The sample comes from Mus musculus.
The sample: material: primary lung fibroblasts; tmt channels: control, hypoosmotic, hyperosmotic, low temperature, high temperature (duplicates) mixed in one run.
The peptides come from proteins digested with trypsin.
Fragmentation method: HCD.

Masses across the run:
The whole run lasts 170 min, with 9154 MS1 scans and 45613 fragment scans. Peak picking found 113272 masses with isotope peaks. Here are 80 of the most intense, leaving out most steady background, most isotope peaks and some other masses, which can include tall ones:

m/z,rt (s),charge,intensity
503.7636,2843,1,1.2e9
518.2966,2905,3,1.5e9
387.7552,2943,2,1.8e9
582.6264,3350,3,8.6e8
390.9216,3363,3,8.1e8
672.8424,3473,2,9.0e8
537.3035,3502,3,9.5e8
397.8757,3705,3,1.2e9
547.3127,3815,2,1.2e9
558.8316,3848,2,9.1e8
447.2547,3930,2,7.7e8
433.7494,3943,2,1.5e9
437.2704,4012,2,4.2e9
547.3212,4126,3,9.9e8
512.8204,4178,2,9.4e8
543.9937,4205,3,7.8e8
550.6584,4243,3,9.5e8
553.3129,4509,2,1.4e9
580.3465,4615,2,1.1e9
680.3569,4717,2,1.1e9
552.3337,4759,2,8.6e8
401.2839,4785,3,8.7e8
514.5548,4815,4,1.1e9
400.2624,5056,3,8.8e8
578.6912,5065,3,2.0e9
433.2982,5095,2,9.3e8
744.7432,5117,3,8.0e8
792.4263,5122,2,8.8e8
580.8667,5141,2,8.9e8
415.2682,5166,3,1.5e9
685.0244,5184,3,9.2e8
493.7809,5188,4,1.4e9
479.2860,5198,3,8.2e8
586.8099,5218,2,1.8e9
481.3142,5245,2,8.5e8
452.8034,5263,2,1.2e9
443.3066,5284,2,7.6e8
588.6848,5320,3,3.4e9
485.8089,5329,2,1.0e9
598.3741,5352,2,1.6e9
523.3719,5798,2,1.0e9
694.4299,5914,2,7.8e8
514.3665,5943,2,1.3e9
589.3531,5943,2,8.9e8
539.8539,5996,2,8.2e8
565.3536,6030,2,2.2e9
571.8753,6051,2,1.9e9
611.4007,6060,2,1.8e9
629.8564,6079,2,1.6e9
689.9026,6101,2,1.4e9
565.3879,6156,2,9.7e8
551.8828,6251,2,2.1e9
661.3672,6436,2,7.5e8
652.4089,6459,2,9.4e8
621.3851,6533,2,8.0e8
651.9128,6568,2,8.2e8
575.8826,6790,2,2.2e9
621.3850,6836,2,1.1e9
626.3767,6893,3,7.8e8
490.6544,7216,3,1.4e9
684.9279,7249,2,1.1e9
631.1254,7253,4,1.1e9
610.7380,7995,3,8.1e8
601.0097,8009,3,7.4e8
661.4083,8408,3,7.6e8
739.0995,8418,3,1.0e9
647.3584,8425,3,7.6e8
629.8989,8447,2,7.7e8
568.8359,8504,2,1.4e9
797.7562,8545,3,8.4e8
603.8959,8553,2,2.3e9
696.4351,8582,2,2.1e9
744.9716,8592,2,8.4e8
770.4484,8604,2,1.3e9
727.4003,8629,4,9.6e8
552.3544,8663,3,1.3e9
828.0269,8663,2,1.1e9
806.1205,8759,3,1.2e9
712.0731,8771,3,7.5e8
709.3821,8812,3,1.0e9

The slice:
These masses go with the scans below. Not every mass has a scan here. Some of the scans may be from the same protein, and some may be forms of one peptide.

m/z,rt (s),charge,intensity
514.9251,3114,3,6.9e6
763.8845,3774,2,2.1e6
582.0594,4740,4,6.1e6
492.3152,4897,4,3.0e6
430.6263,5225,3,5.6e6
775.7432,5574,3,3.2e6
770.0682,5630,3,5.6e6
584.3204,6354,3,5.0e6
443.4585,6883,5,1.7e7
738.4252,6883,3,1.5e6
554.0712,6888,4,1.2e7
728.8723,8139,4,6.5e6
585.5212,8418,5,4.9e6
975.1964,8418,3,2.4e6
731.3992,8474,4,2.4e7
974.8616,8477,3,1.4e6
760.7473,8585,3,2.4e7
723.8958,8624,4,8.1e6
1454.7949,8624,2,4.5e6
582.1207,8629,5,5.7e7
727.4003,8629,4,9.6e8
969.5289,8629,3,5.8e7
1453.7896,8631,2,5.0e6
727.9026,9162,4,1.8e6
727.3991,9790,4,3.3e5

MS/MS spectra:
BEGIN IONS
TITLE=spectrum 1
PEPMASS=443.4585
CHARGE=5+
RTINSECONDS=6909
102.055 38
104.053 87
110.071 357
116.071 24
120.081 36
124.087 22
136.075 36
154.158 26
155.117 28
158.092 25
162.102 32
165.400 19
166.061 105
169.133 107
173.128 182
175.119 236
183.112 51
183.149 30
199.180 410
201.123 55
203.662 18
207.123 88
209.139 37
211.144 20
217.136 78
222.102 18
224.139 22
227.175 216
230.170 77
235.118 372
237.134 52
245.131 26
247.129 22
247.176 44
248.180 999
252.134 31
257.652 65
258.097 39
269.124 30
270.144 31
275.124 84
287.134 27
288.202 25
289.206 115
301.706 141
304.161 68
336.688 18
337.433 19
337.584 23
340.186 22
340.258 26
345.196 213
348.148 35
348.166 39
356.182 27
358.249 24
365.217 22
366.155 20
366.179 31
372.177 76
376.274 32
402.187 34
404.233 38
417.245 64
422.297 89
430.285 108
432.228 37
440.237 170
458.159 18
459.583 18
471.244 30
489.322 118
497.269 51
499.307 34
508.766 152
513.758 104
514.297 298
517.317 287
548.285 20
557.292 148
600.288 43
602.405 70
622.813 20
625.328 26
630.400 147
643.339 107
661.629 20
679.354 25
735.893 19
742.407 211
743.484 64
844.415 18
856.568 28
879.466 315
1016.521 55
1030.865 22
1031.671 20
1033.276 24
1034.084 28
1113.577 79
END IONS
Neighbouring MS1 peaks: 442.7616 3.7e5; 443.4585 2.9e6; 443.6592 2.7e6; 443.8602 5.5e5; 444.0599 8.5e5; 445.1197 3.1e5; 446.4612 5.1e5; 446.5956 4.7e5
Marked peaks: 102.055 imm(E); 104.053 imm(M); 110.071 imm(H); 158.092 y1-NH3; 173.128 internal SL-CO; 175.119 y1; 183.112 internal SL-H2O; 183.149 internal PL-CO; 199.180 internal LI-CO; 201.123 internal SL; 207.123 internal PH-CO; 209.139 internal HV-CO; 211.144 internal PL; 217.136 internal LM-CO; 227.175 internal LI; 230.170 cleaved tag; 235.118 internal PH; 237.134 internal HV; 245.131 internal LM; 247.129 internal HH-CO; 257.652 y4^2; 275.124 internal HH; 287.134 y2-NH3; 304.161 y2; 340.186 internal EPL; 340.258 internal LII; 348.166 internal HVE-H2O; 366.155 internal MPH; 366.179 internal HVE; 372.177 internal PHH; 417.245 y3; 430.285 b2; 440.237 y7^2; 471.244 internal PHHV; 489.322 a3; 497.269 y4-NH3; 499.307 b3-H2O; 508.766 y8^2; 514.297 y4; 517.317 b3; 548.285 y9-H2O^2; 557.292 y9^2; 600.288 internal PHHVE; 602.405 a4; 622.813 y10^2; 625.328 y5-H2O; 630.400 b4; 643.339 y5; 679.354 y11^2; 735.893 y12^2; 742.407 y6; 743.484 b5; 856.568 b6; 879.466 y7; 1016.521 y8; 1113.577 y9
Possible peptides:
- [TMT6plex]-LSSLIILMPHHVEPLER - 99%

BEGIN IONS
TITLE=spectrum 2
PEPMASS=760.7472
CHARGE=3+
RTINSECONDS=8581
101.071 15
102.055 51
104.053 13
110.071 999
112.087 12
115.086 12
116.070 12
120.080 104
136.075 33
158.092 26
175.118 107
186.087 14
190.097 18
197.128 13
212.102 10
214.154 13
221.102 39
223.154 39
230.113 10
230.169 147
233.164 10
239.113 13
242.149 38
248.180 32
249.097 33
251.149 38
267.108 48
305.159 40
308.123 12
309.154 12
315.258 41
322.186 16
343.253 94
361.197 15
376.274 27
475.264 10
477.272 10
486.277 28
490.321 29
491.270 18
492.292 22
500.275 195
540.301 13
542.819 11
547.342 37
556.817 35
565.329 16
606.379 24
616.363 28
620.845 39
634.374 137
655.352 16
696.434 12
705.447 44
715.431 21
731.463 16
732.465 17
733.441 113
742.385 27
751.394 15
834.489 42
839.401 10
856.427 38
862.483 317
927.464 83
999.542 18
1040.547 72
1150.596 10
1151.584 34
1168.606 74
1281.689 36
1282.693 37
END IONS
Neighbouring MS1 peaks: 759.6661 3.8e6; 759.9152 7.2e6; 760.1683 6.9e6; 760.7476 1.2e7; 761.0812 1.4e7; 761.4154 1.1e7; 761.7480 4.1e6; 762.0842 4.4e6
Marked peaks: 101.071 imm(Q); 102.055 imm(E); 110.071 imm(H); 112.087 imm(R-NH3); 120.080 imm(F); 136.075 imm(Y); 158.092 y1-NH3; 175.118 y1; 186.087 internal AN; 214.154 internal LQ-CO; 223.154 internal HL-CO; 230.169 cleaved tag; 239.113 internal EH-CO; 242.149 internal LQ; 249.097 internal EH-H2O; 251.149 internal HL; 267.108 internal EH; 305.159 y2-NH3; 308.123 internal SYG; 315.258 a1; 322.186 y2; 343.253 b1; 475.264 y4-NH3; 490.321 b2; 491.270 b7-H2O^2; 492.292 y4; 500.275 b7^2; 547.342 b3; 556.817 b8^2; 606.379 a4; 616.363 b4-H2O; 620.845 b9^2; 634.374 b4; 655.352 y5; 705.447 a5; 715.431 b5-H2O; 733.441 b5; 742.385 y6; 834.489 a6; 839.401 y7-NH3; 856.427 y7; 862.483 b6; 927.464 y8; 999.542 b7; 1040.547 y9; 1150.596 y10-H2O; 1151.584 y10-NH3; 1168.606 y10; 1281.689 y11; 1282.693 y11 13C
Possible peptides:
- [TMT6plex]-LFGSVEHLQLANSYGLFR - 99%

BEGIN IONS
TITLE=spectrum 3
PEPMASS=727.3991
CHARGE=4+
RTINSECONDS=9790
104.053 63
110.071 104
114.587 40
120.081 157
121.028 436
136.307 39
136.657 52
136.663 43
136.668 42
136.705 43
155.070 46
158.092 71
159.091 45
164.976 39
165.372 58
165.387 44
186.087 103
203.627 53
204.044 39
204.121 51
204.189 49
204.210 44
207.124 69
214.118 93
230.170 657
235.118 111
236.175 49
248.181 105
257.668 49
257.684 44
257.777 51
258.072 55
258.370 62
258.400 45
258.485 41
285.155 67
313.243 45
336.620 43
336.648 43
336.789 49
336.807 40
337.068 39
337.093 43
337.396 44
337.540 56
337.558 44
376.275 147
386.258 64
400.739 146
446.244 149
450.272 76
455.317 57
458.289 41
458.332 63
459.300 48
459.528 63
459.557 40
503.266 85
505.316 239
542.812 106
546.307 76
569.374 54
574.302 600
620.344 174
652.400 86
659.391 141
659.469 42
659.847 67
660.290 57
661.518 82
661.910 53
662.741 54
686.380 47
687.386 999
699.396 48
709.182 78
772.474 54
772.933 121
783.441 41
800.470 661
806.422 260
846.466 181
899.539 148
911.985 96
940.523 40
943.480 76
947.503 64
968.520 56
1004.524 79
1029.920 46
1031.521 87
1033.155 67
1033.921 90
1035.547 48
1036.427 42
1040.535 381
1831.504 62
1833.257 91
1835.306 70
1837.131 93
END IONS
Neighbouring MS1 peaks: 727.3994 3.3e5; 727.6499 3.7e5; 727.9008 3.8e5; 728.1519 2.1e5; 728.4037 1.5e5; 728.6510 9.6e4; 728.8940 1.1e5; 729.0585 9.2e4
Marked peaks: 104.053 imm(M); 110.071 imm(H); 120.081 imm(F); 158.092 internal NA-CO; 159.091 imm(W); 186.087 internal NA; 207.124 internal PH-CO; 214.118 internal VN; 230.170 cleaved tag; 235.118 internal PH; 285.155 internal VNA; 376.275 y1; 446.244 b2; 455.317 internal K[TMT6plex]P; 503.266 b3; 505.316 y2; 546.307 a4; 574.302 b4; 620.344 y3; 652.400 internal FFK[TMT6plex]; 659.391 a5; 687.386 b5; 699.396 y7^2; 772.474 a6; 772.933 y8^2; 783.441 internal MFFK[TMT6plex]; 800.470 b6; 806.422 y4; 846.466 y9^2; 899.539 b7; 911.985 y10^2; 943.480 y5; 947.503 y11^2; 1004.524 y12^2; 1040.535 y6
Possible peptides:
- [TMT6plex]-TDGALLVNAMFFK[TMT6plex]PHWDEK[TMT6plex] - 99%

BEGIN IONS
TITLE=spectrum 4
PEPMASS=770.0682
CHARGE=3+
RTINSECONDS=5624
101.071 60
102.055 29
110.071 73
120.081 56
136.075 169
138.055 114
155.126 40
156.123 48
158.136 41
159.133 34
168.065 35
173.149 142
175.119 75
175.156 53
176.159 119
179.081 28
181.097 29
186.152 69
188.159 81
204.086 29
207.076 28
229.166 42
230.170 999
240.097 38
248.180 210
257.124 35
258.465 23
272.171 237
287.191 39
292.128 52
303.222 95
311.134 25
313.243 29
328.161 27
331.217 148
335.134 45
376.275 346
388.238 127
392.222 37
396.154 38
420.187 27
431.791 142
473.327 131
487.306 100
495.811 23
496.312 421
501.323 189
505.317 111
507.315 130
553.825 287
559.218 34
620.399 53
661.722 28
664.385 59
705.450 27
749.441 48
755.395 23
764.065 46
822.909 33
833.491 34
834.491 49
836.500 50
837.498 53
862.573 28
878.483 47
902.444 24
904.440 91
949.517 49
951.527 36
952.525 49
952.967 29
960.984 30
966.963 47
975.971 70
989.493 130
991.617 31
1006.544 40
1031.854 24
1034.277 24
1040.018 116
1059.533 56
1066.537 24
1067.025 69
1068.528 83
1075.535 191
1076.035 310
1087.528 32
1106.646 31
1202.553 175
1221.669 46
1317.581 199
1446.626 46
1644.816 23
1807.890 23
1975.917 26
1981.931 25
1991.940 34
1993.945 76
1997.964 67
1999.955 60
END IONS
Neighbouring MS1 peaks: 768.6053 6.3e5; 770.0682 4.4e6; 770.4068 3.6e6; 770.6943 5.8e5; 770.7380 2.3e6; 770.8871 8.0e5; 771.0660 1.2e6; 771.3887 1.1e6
Marked peaks: 102.055 imm(E); 136.075 imm(Y); 230.170 cleaved tag; 303.222 a1; 331.217 b1; 376.275 y1; 388.238 b2; 431.791 y3^2; 473.327 a3; 487.306 y2-H2O; 496.312 y4^2; 501.323 b3; 505.317 y2; 553.825 y5^2; 664.385 b4; 764.065 p-H2O^3; 822.909 y9^2; 862.573 y3; 902.444 b11^2; 904.440 y10^2; 960.984 y11^2; 966.963 b12^2; 989.493 y12^2; 991.617 y4; 1059.533 a7; 1087.528 b7; 1106.646 y5; 1202.553 b8; 1221.669 y6; 1317.581 b9; 1446.626 b10; 1644.816 y9; 1807.890 y10
Possible peptides:
- [TMT6plex]-TGLYN[Ammonia-loss]YYDDEK[TMT6plex]EK[TMT6plex] - 70%

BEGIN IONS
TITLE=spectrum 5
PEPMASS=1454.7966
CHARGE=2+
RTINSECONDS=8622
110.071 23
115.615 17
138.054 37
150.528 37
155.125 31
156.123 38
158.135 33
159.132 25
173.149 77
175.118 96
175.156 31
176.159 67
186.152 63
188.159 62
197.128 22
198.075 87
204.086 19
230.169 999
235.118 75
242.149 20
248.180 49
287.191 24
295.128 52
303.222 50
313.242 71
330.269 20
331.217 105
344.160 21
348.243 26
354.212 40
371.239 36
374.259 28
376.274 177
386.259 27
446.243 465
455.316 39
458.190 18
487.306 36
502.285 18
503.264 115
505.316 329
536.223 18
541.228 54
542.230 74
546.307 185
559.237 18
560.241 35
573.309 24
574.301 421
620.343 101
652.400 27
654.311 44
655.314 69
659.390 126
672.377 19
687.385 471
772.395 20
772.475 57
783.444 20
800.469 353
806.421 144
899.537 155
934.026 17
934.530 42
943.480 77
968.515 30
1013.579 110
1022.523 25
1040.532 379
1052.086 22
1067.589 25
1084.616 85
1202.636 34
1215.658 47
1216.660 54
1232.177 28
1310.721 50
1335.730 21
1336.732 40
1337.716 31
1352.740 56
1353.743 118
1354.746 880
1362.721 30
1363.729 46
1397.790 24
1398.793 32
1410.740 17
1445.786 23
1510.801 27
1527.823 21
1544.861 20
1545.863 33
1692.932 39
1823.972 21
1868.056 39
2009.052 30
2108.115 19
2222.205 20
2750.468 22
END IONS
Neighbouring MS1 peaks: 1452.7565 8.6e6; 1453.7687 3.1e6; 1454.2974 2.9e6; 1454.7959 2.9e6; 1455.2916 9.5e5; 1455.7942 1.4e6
Marked peaks: 110.071 imm(H); 230.169 cleaved tag; 235.118 internal PH; 242.149 internal GAL; 303.222 a1; 331.217 b1; 376.274 y1; 446.243 b2; 455.316 internal K[TMT6plex]P; 487.306 y2-H2O; 503.264 b3; 505.316 y2; 536.223 internal PHWD; 546.307 a4; 574.301 b4; 620.343 y3; 652.400 internal FFK[TMT6plex]; 659.390 a5; 687.385 b5; 772.475 a6; 783.444 internal MFFK[TMT6plex]; 800.469 b6; 806.421 y4; 899.537 b7; 934.026 b13^2; 934.530 b13^2 13C; 943.480 y5; 1013.579 b8; 1022.523 y6-H2O; 1040.532 y6; 1067.589 b9-NH3; 1084.616 b9; 1215.658 b10; 1216.660 b10 13C; 1362.721 b11; 1363.729 b11 13C; 1397.790 y7; 1398.793 y7 13C; 1527.823 y8-NH3; 1544.861 y8; 1545.863 y8 13C
Possible peptides:
- [TMT6plex]-TDGALLVNAMFFK[TMT6plex]PHWDEK[TMT6plex] with an M+2 precursor - 99%

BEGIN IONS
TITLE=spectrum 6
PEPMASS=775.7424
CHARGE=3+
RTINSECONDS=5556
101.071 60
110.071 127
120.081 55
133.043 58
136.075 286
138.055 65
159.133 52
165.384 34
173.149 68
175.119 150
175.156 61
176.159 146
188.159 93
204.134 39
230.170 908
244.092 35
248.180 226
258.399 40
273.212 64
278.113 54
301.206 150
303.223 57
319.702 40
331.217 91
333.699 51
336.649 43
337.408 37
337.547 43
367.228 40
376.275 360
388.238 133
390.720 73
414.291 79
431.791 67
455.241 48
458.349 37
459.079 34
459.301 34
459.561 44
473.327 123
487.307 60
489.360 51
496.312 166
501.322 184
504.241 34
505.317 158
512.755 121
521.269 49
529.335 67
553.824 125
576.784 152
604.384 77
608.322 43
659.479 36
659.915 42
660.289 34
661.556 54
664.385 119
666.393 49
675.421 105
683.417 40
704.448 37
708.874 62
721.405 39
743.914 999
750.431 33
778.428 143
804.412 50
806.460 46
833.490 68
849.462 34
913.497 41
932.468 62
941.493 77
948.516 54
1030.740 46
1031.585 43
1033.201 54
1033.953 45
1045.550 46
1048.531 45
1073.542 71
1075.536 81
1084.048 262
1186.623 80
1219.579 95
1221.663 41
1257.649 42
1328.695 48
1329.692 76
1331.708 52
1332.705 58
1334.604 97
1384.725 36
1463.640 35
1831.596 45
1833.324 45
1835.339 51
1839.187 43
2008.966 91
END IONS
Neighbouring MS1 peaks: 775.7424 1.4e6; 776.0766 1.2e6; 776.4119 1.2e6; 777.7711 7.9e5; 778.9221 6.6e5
Marked peaks: 136.075 imm(Y); 230.170 cleaved tag; 303.223 a1; 331.217 b1; 376.275 y1; 388.238 b2; 431.791 y3^2; 473.327 a3; 487.307 y2-H2O; 496.312 y4^2; 501.322 b3; 505.317 y2; 553.824 y5^2; 664.385 b4; 750.431 a5; 778.428 b5; 913.497 a6; 941.493 b6; 1219.579 b8; 1221.663 y6; 1334.604 b9; 1384.725 y7; 1463.640 b10
Possible peptides:
- [TMT6plex]-TGLYNYYDDEK[TMT6plex]EK[TMT6plex] - 99%

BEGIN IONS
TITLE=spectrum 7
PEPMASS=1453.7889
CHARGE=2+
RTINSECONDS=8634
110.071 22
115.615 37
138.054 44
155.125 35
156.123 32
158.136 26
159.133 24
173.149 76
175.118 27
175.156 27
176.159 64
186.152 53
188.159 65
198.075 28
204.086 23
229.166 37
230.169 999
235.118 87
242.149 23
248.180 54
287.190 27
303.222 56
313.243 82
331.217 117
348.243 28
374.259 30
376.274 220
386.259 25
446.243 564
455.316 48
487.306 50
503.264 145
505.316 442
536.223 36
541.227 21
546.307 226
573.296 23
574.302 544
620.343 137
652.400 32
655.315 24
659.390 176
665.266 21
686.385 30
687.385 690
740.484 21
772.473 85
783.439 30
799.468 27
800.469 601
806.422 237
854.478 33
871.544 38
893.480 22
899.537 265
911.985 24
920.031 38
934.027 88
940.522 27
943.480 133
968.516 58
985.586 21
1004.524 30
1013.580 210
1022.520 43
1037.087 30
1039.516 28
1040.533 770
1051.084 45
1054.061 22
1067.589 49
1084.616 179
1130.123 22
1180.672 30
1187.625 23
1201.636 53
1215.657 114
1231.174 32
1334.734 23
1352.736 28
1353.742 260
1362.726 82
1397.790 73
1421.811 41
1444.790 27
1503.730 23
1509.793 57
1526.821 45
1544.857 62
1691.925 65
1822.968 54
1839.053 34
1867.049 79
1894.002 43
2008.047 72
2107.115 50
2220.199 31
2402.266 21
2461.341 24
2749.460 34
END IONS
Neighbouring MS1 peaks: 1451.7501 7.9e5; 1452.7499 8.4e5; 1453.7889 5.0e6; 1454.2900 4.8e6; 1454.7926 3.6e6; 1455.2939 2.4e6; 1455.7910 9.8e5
Same neutral mass as scan 3, in a different charge state, but 19 min earlier. Recurring here: scan 3's y1, y2, y3, y4, y5, y6, y10^2 and y12^2.
Marked peaks: 110.071 imm(H); 230.169 cleaved tag; 235.118 internal PH; 242.149 internal GAL; 303.222 a1; 331.217 b1; 376.274 y1; 446.243 b2; 455.316 internal K[TMT6plex]P; 487.306 y2-H2O; 503.264 b3; 505.316 y2; 536.223 internal PHWD; 546.307 a4; 574.302 b4; 620.343 y3; 652.400 internal FFK[TMT6plex]; 659.390 a5; 665.266 internal PHWDE; 687.385 b5; 772.473 a6; 783.439 internal MFFK[TMT6plex]; 800.469 b6; 806.422 y4; 871.544 a7; 899.537 b7; 911.985 y10^2; 934.027 b13^2; 943.480 y5; 985.586 a8; 1004.524 y12^2; 1013.580 b8; 1022.520 y6-H2O; 1040.533 y6; 1051.084 b15^2; 1054.061 y13^2; 1067.589 b9-NH3; 1084.616 b9; 1201.636 b17^2; 1215.657 b10; 1231.174 y17^2; 1334.734 a11; 1362.726 b11; 1397.790 y7; 1444.790 p-H2O^2; 1509.793 b12; 1544.857 y8; 1691.925 y9; 1822.968 y10; 1839.053 a13; 1867.049 b13; 1894.002 y11; 2008.047 y12; 2107.115 y13; 2220.199 y14; 2402.266 b17; 2461.341 y17
Possible peptides:
- [TMT6plex]-TDGALLVNAMFFK[TMT6plex]PHWDEK[TMT6plex] - 99%

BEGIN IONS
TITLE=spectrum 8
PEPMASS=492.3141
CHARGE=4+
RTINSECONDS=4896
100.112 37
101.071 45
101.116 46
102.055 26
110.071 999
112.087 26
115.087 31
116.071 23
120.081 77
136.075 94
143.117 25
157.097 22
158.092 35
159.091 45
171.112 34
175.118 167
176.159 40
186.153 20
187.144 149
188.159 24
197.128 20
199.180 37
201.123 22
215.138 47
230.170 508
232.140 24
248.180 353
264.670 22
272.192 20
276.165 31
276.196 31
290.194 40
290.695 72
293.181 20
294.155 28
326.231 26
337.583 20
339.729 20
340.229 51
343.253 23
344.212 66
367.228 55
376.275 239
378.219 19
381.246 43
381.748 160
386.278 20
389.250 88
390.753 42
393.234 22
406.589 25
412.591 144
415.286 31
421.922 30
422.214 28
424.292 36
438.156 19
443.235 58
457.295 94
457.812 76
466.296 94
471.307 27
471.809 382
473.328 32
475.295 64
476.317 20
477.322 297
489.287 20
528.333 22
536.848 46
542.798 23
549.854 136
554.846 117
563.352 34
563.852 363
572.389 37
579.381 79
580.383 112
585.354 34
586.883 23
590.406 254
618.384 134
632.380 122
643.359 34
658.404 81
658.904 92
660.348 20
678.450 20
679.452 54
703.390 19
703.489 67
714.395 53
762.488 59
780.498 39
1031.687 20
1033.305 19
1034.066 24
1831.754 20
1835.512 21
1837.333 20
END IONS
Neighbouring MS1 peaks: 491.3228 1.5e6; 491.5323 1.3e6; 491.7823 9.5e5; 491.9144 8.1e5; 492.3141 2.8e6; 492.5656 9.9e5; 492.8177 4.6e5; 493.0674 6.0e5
Marked peaks: 110.071 imm(H); 230.170 cleaved tag; 344.212 b1; 376.275 y1; 421.922 b8^3; 457.295 b2; 471.809 b5^2; 477.322 y2; 528.333 b3; 554.846 b7-H2O^2; 563.852 b7^2; 585.354 b4; 590.406 y3; 632.380 b8^2; 703.489 y4
Possible peptides:
- [TMT6plex]-NIAGK[TMT6plex]PSHLLTK[TMT6plex] - 99%

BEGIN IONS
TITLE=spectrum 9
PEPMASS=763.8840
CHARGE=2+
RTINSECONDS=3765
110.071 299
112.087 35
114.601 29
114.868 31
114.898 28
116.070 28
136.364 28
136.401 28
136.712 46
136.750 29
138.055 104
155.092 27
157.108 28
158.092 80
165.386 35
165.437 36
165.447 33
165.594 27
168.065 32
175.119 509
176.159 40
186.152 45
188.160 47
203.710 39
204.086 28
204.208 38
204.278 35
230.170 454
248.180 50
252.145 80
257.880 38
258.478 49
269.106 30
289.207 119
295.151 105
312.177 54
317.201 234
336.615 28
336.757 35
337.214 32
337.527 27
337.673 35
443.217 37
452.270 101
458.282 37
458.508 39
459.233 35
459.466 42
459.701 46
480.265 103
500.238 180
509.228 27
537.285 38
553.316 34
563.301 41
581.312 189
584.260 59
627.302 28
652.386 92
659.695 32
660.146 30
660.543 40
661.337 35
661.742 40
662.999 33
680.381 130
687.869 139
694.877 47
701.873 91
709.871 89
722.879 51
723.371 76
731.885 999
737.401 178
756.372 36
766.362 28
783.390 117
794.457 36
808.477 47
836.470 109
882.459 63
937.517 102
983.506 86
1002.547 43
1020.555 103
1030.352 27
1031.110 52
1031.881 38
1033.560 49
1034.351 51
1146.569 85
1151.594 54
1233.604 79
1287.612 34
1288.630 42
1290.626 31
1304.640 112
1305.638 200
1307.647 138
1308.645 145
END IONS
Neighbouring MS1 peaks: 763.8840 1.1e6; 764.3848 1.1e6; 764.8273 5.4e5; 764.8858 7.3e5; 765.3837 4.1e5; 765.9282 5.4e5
Marked peaks: 110.071 imm(H); 112.087 imm(R-NH3); 157.108 y1-H2O; 158.092 y1-NH3; 175.119 y1; 230.170 cleaved tag; 289.207 a1; 295.151 y2-NH3; 312.177 y2; 317.201 b1; 443.217 y3; 452.270 a2; 480.265 b2; 553.316 a3; 563.301 b3-H2O; 581.312 b3; 627.302 y5-CH4SO; 652.386 a4; 680.381 b4; 731.885 p-CH4SO^2; 737.401 b5; 783.390 y7-CH4SO; 808.477 a6; 836.470 b6; 882.459 y8-CH4SO; 937.517 b7; 983.506 y9-CH4SO; 1020.555 b8-CH4SO; 1146.569 y10-CH4SO; 1151.594 b9-CH4SO
Possible peptides:
- [TMT6plex]-SYTVGVTM[Oxidation]MHR - 95%

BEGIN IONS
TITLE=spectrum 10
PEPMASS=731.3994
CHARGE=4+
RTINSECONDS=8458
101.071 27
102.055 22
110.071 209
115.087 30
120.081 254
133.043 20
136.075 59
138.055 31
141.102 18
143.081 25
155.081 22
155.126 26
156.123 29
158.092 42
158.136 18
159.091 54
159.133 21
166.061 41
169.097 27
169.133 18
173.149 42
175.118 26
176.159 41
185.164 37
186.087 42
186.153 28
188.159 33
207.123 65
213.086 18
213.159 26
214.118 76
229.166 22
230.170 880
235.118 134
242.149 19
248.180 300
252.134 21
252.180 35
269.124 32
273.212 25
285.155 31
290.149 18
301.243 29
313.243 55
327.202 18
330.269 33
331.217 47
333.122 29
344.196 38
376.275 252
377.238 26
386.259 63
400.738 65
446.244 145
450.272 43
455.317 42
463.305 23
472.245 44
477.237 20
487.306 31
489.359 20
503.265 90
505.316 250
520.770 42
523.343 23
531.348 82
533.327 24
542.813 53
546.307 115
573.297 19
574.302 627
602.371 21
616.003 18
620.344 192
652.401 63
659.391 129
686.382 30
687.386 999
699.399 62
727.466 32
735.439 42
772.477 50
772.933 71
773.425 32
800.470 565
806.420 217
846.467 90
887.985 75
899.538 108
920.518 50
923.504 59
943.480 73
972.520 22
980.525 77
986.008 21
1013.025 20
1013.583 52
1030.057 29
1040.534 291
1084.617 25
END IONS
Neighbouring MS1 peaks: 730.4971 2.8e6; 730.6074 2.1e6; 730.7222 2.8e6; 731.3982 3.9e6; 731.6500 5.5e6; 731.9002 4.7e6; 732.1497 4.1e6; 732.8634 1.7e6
Compared with scan 3, the neutral mass is about 16.00 Da heavier. Shared peaks include scan 3's y2, y3, y4, y5, y6, y7^2, y8^2 and y9^2.
Marked peaks: 102.055 imm(E); 110.071 imm(H); 120.081 imm(F); 158.092 internal NA-CO; 159.091 imm(W); 185.164 internal LV-CO; 186.087 internal NA; 207.123 internal PH-CO; 213.159 internal LV; 214.118 internal VN; 230.170 cleaved tag; 235.118 internal PH; 242.149 internal GAL; 285.155 internal VNA; 327.202 internal LVN; 331.217 b1; 333.122 internal NAM[Oxidation]; 376.275 y1; 446.244 b2; 455.317 internal K[TMT6plex]P; 472.245 y5^2; 487.306 y2-H2O; 503.265 b3; 505.316 y2; 520.770 y6^2; 546.307 a4; 574.302 b4; 620.344 y3; 652.401 internal FFK[TMT6plex]; 659.391 a5; 687.386 b5; 699.399 y7^2; 772.477 a6; 772.933 y8^2; 800.470 b6; 806.420 y4; 846.467 y9^2; 899.538 b7; 943.480 y5; 1013.583 b8; 1040.534 y6; 1084.617 b9
Possible peptides:
- [TMT6plex]-TDGALLVNAM[Oxidation]FFK[TMT6plex]PHWDEK[TMT6plex] - 99%

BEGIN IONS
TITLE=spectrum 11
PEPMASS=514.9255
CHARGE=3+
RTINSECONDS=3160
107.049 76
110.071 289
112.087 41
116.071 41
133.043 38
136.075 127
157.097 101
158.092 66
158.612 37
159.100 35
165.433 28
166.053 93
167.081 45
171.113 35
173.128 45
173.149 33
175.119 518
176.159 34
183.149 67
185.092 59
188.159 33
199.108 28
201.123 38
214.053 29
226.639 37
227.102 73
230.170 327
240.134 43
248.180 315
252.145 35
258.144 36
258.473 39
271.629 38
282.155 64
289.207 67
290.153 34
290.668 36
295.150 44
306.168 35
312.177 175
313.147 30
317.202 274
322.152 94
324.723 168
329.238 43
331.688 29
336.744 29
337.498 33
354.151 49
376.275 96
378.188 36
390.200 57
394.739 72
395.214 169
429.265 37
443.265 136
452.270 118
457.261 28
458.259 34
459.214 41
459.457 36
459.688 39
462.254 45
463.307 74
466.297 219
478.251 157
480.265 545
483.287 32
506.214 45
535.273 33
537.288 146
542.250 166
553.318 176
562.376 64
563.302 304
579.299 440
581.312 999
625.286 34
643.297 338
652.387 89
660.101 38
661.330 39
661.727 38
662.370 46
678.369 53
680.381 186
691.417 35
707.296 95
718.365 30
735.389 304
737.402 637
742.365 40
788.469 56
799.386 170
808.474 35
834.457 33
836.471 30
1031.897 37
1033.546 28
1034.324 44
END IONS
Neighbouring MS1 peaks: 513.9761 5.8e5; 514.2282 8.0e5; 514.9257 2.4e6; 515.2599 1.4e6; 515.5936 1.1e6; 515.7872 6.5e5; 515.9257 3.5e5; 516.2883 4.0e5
Compared with scan 9, this peptide measures about 16.00 Da heavier. The peaks in common include that scan's b1, b2, b3, b4, b5, b6, y1 and y2. Shifted by that mass: scan 9's y3 to 459.214.
Marked peaks: 110.071 imm(H); 112.087 imm(R-NH3); 136.075 imm(Y); 157.097 internal VG; 158.092 y1-NH3; 173.128 internal TV-CO; 175.119 y1; 201.123 internal TV; 230.170 cleaved tag; 240.134 internal TVG-H2O; 258.144 internal TVG; 289.207 a1; 295.150 y2-NH3; 312.177 y2; 317.202 b1; 322.152 y5-CH4SO^2; 354.151 y5^2; 395.214 y3-CH4SO; 452.270 a2; 459.214 y3; 462.254 b2-H2O; 480.265 b2; 542.250 y4-CH4SO; 553.318 a3; 563.302 b3-H2O; 581.312 b3; 643.297 y5-CH4SO; 652.387 a4; 662.370 b4-H2O; 680.381 b4; 707.296 y5; 737.402 b5; 742.365 y6-CH4SO; 799.386 y7-CH4SO; 808.474 a6; 836.471 b6
Possible peptides:
- [TMT6plex]-SYTVGVTM[Oxidation]M[Oxidation]HR - 99%

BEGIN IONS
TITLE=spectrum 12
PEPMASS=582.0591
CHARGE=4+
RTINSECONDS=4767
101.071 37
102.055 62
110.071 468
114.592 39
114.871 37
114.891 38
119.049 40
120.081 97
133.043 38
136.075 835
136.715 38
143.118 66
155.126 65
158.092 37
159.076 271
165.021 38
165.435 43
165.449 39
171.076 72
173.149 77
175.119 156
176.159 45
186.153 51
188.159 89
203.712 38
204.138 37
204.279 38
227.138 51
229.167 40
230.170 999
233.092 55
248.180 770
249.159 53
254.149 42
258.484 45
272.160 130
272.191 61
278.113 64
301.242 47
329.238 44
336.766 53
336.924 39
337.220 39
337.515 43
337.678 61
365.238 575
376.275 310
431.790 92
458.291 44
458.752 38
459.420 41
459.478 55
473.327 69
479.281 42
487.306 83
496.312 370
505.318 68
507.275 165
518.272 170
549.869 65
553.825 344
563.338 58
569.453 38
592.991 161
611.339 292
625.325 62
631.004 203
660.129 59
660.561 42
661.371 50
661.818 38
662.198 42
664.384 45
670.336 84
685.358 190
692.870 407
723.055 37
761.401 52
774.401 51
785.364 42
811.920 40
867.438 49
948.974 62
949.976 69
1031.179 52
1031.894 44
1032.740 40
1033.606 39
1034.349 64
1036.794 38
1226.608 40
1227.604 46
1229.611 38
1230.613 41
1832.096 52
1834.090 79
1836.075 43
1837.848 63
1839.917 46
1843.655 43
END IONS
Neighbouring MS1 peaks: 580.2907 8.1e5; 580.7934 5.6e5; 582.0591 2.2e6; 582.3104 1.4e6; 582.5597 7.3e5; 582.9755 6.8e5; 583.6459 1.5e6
The same neutral mass as scan 6, in a different charge state, but 13 min earlier. Shared peaks include that scan's b4, y1, y2, y3^2, y4^2 and y5^2.
Marked peaks: 102.055 imm(E); 136.075 imm(Y); 230.170 cleaved tag; 376.275 y1; 431.790 y3^2; 473.327 a3; 487.306 y2-H2O; 496.312 y4^2; 505.318 y2; 553.825 y5^2; 611.339 y6^2; 664.384 b4; 692.870 y7^2; 761.401 b5-NH3; 774.401 y8^2
Possible peptides:
- [TMT6plex]-TGLYNYYDDEK[TMT6plex]EK[TMT6plex] - 99%

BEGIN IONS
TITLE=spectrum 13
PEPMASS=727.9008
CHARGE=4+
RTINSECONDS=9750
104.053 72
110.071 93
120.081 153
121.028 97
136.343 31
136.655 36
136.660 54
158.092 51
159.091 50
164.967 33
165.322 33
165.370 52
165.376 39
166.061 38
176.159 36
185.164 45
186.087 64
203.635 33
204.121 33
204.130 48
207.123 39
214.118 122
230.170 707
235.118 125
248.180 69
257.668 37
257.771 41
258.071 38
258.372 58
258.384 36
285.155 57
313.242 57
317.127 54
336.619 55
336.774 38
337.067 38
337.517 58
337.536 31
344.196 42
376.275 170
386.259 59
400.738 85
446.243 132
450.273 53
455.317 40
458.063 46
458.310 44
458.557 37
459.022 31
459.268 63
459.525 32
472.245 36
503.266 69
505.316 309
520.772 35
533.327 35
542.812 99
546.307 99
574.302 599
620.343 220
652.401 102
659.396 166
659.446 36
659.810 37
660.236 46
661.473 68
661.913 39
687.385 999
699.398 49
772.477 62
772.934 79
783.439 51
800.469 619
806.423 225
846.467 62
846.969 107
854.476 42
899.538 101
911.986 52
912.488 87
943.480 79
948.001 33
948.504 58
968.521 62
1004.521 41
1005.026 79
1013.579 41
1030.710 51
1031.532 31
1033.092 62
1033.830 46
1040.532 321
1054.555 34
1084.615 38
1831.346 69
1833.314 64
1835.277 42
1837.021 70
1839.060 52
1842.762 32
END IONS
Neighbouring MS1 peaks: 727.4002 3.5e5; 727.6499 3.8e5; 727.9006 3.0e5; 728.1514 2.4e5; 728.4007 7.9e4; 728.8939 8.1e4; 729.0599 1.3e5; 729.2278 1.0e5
Marked peaks: 104.053 imm(M); 110.071 imm(H); 120.081 imm(F); 159.091 imm(W); 207.123 internal PH-CO; 214.118 internal VN; 230.170 cleaved tag; 235.118 internal PH; 376.275 y1; 446.243 b2; 455.317 internal K[TMT6plex]P; 472.245 y5^2; 503.266 b3; 505.316 y2; 520.772 y6^2; 546.307 a4; 574.302 b4; 620.343 y3; 652.401 internal FFK[TMT6plex]; 687.385 b5; 699.398 y7^2; 772.477 a6; 772.934 y8^2; 800.469 b6; 806.423 y4; 846.467 y9^2; 846.969 y9^2 13C; 899.538 b7; 943.480 y5; 948.504 y11^2; 1013.579 b8; 1040.532 y6
Possible peptides:
- [TMT6plex]-TDGALLVNGM[Oxidation]FFK[TMT6plex]PHWDEK[TMT6plex] - 90%

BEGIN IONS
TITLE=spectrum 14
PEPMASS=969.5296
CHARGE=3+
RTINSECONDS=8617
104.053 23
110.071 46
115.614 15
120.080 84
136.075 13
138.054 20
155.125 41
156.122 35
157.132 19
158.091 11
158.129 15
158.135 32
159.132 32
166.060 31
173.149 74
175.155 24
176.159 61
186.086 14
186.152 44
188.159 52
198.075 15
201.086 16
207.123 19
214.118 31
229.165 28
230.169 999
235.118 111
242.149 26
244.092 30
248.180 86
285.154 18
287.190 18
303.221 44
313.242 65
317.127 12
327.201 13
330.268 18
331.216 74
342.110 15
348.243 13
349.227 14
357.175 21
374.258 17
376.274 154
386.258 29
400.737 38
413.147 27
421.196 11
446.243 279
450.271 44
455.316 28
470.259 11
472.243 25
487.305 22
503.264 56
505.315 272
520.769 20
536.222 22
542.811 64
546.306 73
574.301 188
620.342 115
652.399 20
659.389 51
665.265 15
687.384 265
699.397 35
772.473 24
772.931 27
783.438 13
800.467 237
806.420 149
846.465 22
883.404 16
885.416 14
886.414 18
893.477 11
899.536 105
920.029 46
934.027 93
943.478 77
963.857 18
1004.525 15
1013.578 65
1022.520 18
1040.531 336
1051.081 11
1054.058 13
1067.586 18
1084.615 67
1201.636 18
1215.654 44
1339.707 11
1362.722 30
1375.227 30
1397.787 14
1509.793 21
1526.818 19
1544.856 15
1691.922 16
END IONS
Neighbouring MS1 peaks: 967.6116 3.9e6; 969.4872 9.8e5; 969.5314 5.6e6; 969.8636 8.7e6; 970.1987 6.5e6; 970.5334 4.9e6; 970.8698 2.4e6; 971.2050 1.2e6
Same neutral mass as scan 3, at another charge, but 20 min earlier. Recurring here: scan 3's y3, y4, y5, y6, y7^2, y8^2, y9^2 and y12^2.
Marked peaks: 104.053 imm(M); 110.071 imm(H); 120.080 imm(F); 158.091 internal NA-CO; 186.086 internal NA; 207.123 internal PH-CO; 214.118 internal VN; 230.169 cleaved tag; 235.118 internal PH; 242.149 internal GAL; 244.092 internal DGA; 285.154 internal VNA; 303.221 a1; 317.127 internal NAM; 327.201 internal LVN; 331.216 b1; 357.175 internal DGAL; 376.274 y1; 421.196 internal PHW; 446.243 b2; 455.316 internal K[TMT6plex]P; 472.243 y5^2; 487.305 y2-H2O; 503.264 b3; 505.315 y2; 520.769 y6^2; 536.222 internal PHWD; 546.306 a4; 574.301 b4; 620.342 y3; 652.399 internal FFK[TMT6plex]; 659.389 a5; 665.265 internal PHWDE; 687.384 b5; 699.397 y7^2; 772.473 a6; 772.931 y8^2; 783.438 internal MFFK[TMT6plex]; 800.467 b6; 806.420 y4; 846.465 y9^2; 899.536 b7; 934.027 b13^2; 943.478 y5; 963.857 p-NH3^3; 1004.525 y12^2; 1013.578 b8; 1022.520 y6-H2O; 1040.531 y6; 1051.081 b15^2; 1054.058 y13^2; 1067.586 b9-NH3; 1084.615 b9; 1201.636 b17^2; 1215.654 b10; 1362.722 b11; 1397.787 y7; 1509.793 b12; 1544.856 y8; 1691.922 y9
Possible peptides:
- [TMT6plex]-TDGALLVNAMFFK[TMT6plex]PHWDEK[TMT6plex] - 99%

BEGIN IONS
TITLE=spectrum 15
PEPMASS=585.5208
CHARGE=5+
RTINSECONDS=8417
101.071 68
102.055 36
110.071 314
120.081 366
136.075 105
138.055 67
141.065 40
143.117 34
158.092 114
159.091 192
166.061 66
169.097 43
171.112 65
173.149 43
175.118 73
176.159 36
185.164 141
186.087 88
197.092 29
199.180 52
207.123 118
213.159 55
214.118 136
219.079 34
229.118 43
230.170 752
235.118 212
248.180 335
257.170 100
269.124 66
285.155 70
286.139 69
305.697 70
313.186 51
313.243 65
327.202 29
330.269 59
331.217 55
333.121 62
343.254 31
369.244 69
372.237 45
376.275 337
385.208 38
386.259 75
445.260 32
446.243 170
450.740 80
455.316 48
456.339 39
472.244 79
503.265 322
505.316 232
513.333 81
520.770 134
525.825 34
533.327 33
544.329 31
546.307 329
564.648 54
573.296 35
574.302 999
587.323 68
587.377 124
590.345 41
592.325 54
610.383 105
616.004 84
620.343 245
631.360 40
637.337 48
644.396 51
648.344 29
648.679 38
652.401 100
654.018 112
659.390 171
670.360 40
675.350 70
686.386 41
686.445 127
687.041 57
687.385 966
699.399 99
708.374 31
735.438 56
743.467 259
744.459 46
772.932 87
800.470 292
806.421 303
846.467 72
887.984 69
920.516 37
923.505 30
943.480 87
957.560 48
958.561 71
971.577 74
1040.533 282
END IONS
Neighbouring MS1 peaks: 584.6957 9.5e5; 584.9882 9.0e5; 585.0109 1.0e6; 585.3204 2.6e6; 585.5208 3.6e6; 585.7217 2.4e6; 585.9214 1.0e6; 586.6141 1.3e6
Marked peaks: 102.055 imm(E); 110.071 imm(H); 120.081 imm(F); 158.092 internal NA-CO; 159.091 imm(W); 185.164 internal LV-CO; 186.087 internal NA; 207.123 internal PH-CO; 213.159 internal LV; 214.118 internal VN; 219.079 internal AM[Oxidation]; 230.170 cleaved tag; 235.118 internal PH; 285.155 internal VNA; 327.202 internal LVN; 331.217 b1; 333.121 internal NAM[Oxidation]; 376.275 y1; 446.243 b2; 455.316 internal K[TMT6plex]P; 472.244 y5^2; 503.265 b3; 505.316 y2; 520.770 y6^2; 546.307 a4; 564.648 y9^3; 574.302 b4; 620.343 y3; 637.337 y11^3; 652.401 internal FFK[TMT6plex]; 659.390 a5; 675.350 y12^3; 687.385 b5; 699.399 y7^2; 708.374 y13^3; 772.932 y8^2; 800.470 b6; 806.421 y4; 846.467 y9^2; 943.480 y5; 1040.533 y6
Possible peptides:
- [TMT6plex]-TDGALLVNAM[Oxidation]FFK[TMT6plex]PHWDEK[TMT6plex] with an M+1 precursor - 95%

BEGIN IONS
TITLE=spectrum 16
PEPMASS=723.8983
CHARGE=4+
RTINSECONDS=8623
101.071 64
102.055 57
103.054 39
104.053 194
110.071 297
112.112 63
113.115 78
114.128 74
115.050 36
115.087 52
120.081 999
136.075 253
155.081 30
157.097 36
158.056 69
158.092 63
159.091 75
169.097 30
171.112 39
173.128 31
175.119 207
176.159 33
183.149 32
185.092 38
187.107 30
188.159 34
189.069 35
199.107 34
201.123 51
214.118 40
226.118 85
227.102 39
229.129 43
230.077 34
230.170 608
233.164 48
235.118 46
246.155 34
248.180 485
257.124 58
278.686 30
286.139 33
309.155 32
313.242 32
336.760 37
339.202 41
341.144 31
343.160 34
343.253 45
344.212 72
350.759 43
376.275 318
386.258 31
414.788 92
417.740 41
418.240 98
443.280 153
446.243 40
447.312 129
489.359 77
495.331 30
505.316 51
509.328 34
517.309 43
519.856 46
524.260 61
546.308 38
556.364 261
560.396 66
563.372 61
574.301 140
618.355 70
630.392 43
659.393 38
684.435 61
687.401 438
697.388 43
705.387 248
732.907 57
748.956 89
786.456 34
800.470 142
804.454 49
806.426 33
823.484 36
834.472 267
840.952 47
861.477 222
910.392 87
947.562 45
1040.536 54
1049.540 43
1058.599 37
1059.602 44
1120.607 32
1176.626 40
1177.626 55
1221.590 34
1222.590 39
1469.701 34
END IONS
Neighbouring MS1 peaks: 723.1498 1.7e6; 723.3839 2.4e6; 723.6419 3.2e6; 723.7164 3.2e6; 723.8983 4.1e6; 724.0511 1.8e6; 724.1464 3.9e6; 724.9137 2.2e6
Compared with scan 13, the neutral mass is about 16.01 Da lighter. The peaks in common include scan 13's b2, b4, b6, y1, y2, y4 and y6.
Marked peaks: 102.055 imm(E); 104.053 imm(M); 110.071 imm(H); 120.081 imm(F); 159.091 imm(W); 230.170 cleaved tag; 376.275 y1; 446.243 b2; 505.316 y2; 546.308 a4; 574.301 b4; 800.470 b6; 806.426 y4; 1040.536 y6
Possible peptides:
- [TMT6plex]-TDGALLVNGMFFK[TMT6plex]PHWDEK[TMT6plex] - 90%

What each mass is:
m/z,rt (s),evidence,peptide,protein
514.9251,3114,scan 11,[TMT6plex]-SYTVGVTM[Oxidation]M[Oxidation]HR,Serpinh1
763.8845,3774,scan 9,[TMT6plex]-SYTVGVTM[Oxidation]MHR,Serpinh1
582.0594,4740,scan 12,[TMT6plex]-TGLYNYYDDEK[TMT6plex]EK[TMT6plex],Serpinh1
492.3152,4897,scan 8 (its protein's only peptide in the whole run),[TMT6plex]-NIAGK[TMT6plex]PSHLLTK[TMT6plex],Raph1 (rests on one peptide)
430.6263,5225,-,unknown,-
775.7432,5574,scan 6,[TMT6plex]-TGLYNYYDDEK[TMT6plex]EK[TMT6plex],Serpinh1
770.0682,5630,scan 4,[TMT6plex]-TGLYN[Ammonia-loss]YYDDEK[TMT6plex]EK[TMT6plex] (uncertain),"Serpinh1, if the peptide is right"
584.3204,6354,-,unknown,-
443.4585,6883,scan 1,[TMT6plex]-LSSLIILMPHHVEPLER,Serpinh1
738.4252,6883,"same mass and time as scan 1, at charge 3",[TMT6plex]-LSSLIILMPHHVEPLER,Serpinh1
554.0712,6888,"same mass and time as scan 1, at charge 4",[TMT6plex]-LSSLIILMPHHVEPLER,Serpinh1
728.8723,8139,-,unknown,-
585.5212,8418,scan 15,[TMT6plex]-TDGALLVNAM[Oxidation]FFK[TMT6plex]PHWDEK[TMT6plex] with an M+1 precursor,Serpinh1
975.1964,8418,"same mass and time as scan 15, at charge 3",[TMT6plex]-TDGALLVNAM[Oxidation]FFK[TMT6plex]PHWDEK[TMT6plex] with an M+1 precursor,Serpinh1
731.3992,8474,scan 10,[TMT6plex]-TDGALLVNAM[Oxidation]FFK[TMT6plex]PHWDEK[TMT6plex],Serpinh1
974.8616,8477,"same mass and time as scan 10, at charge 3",[TMT6plex]-TDGALLVNAM[Oxidation]FFK[TMT6plex]PHWDEK[TMT6plex],Serpinh1
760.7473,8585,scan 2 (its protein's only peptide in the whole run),[TMT6plex]-LFGSVEHLQLANSYGLFR,Lmf2 (rests on one peptide)
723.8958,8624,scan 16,[TMT6plex]-TDGALLVNGMFFK[TMT6plex]PHWDEK[TMT6plex],a variant or close relative of Serpinh1
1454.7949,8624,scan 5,[TMT6plex]-TDGALLVNAMFFK[TMT6plex]PHWDEK[TMT6plex] with an M+2 precursor,Serpinh1
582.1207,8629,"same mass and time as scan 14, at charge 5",[TMT6plex]-TDGALLVNAMFFK[TMT6plex]PHWDEK[TMT6plex],Serpinh1
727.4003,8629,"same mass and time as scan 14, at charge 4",[TMT6plex]-TDGALLVNAMFFK[TMT6plex]PHWDEK[TMT6plex],Serpinh1
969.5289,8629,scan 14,[TMT6plex]-TDGALLVNAMFFK[TMT6plex]PHWDEK[TMT6plex],Serpinh1
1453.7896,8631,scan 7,[TMT6plex]-TDGALLVNAMFFK[TMT6plex]PHWDEK[TMT6plex],Serpinh1
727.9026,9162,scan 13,[TMT6plex]-TDGALLVNGM[Oxidation]FFK[TMT6plex]PHWDEK[TMT6plex],a variant or close relative of Serpinh1
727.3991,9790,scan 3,[TMT6plex]-TDGALLVNAMFFK[TMT6plex]PHWDEK[TMT6plex],Serpinh1

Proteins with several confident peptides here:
- Scans 1, 3, 5, 6, 7, 9, 10, 11, 12, 13, 14, 15 and 16: 5 peptides of Serpin H1 (Serpinh1, P19324) or of its close relatives. Scan 4 may belong here too.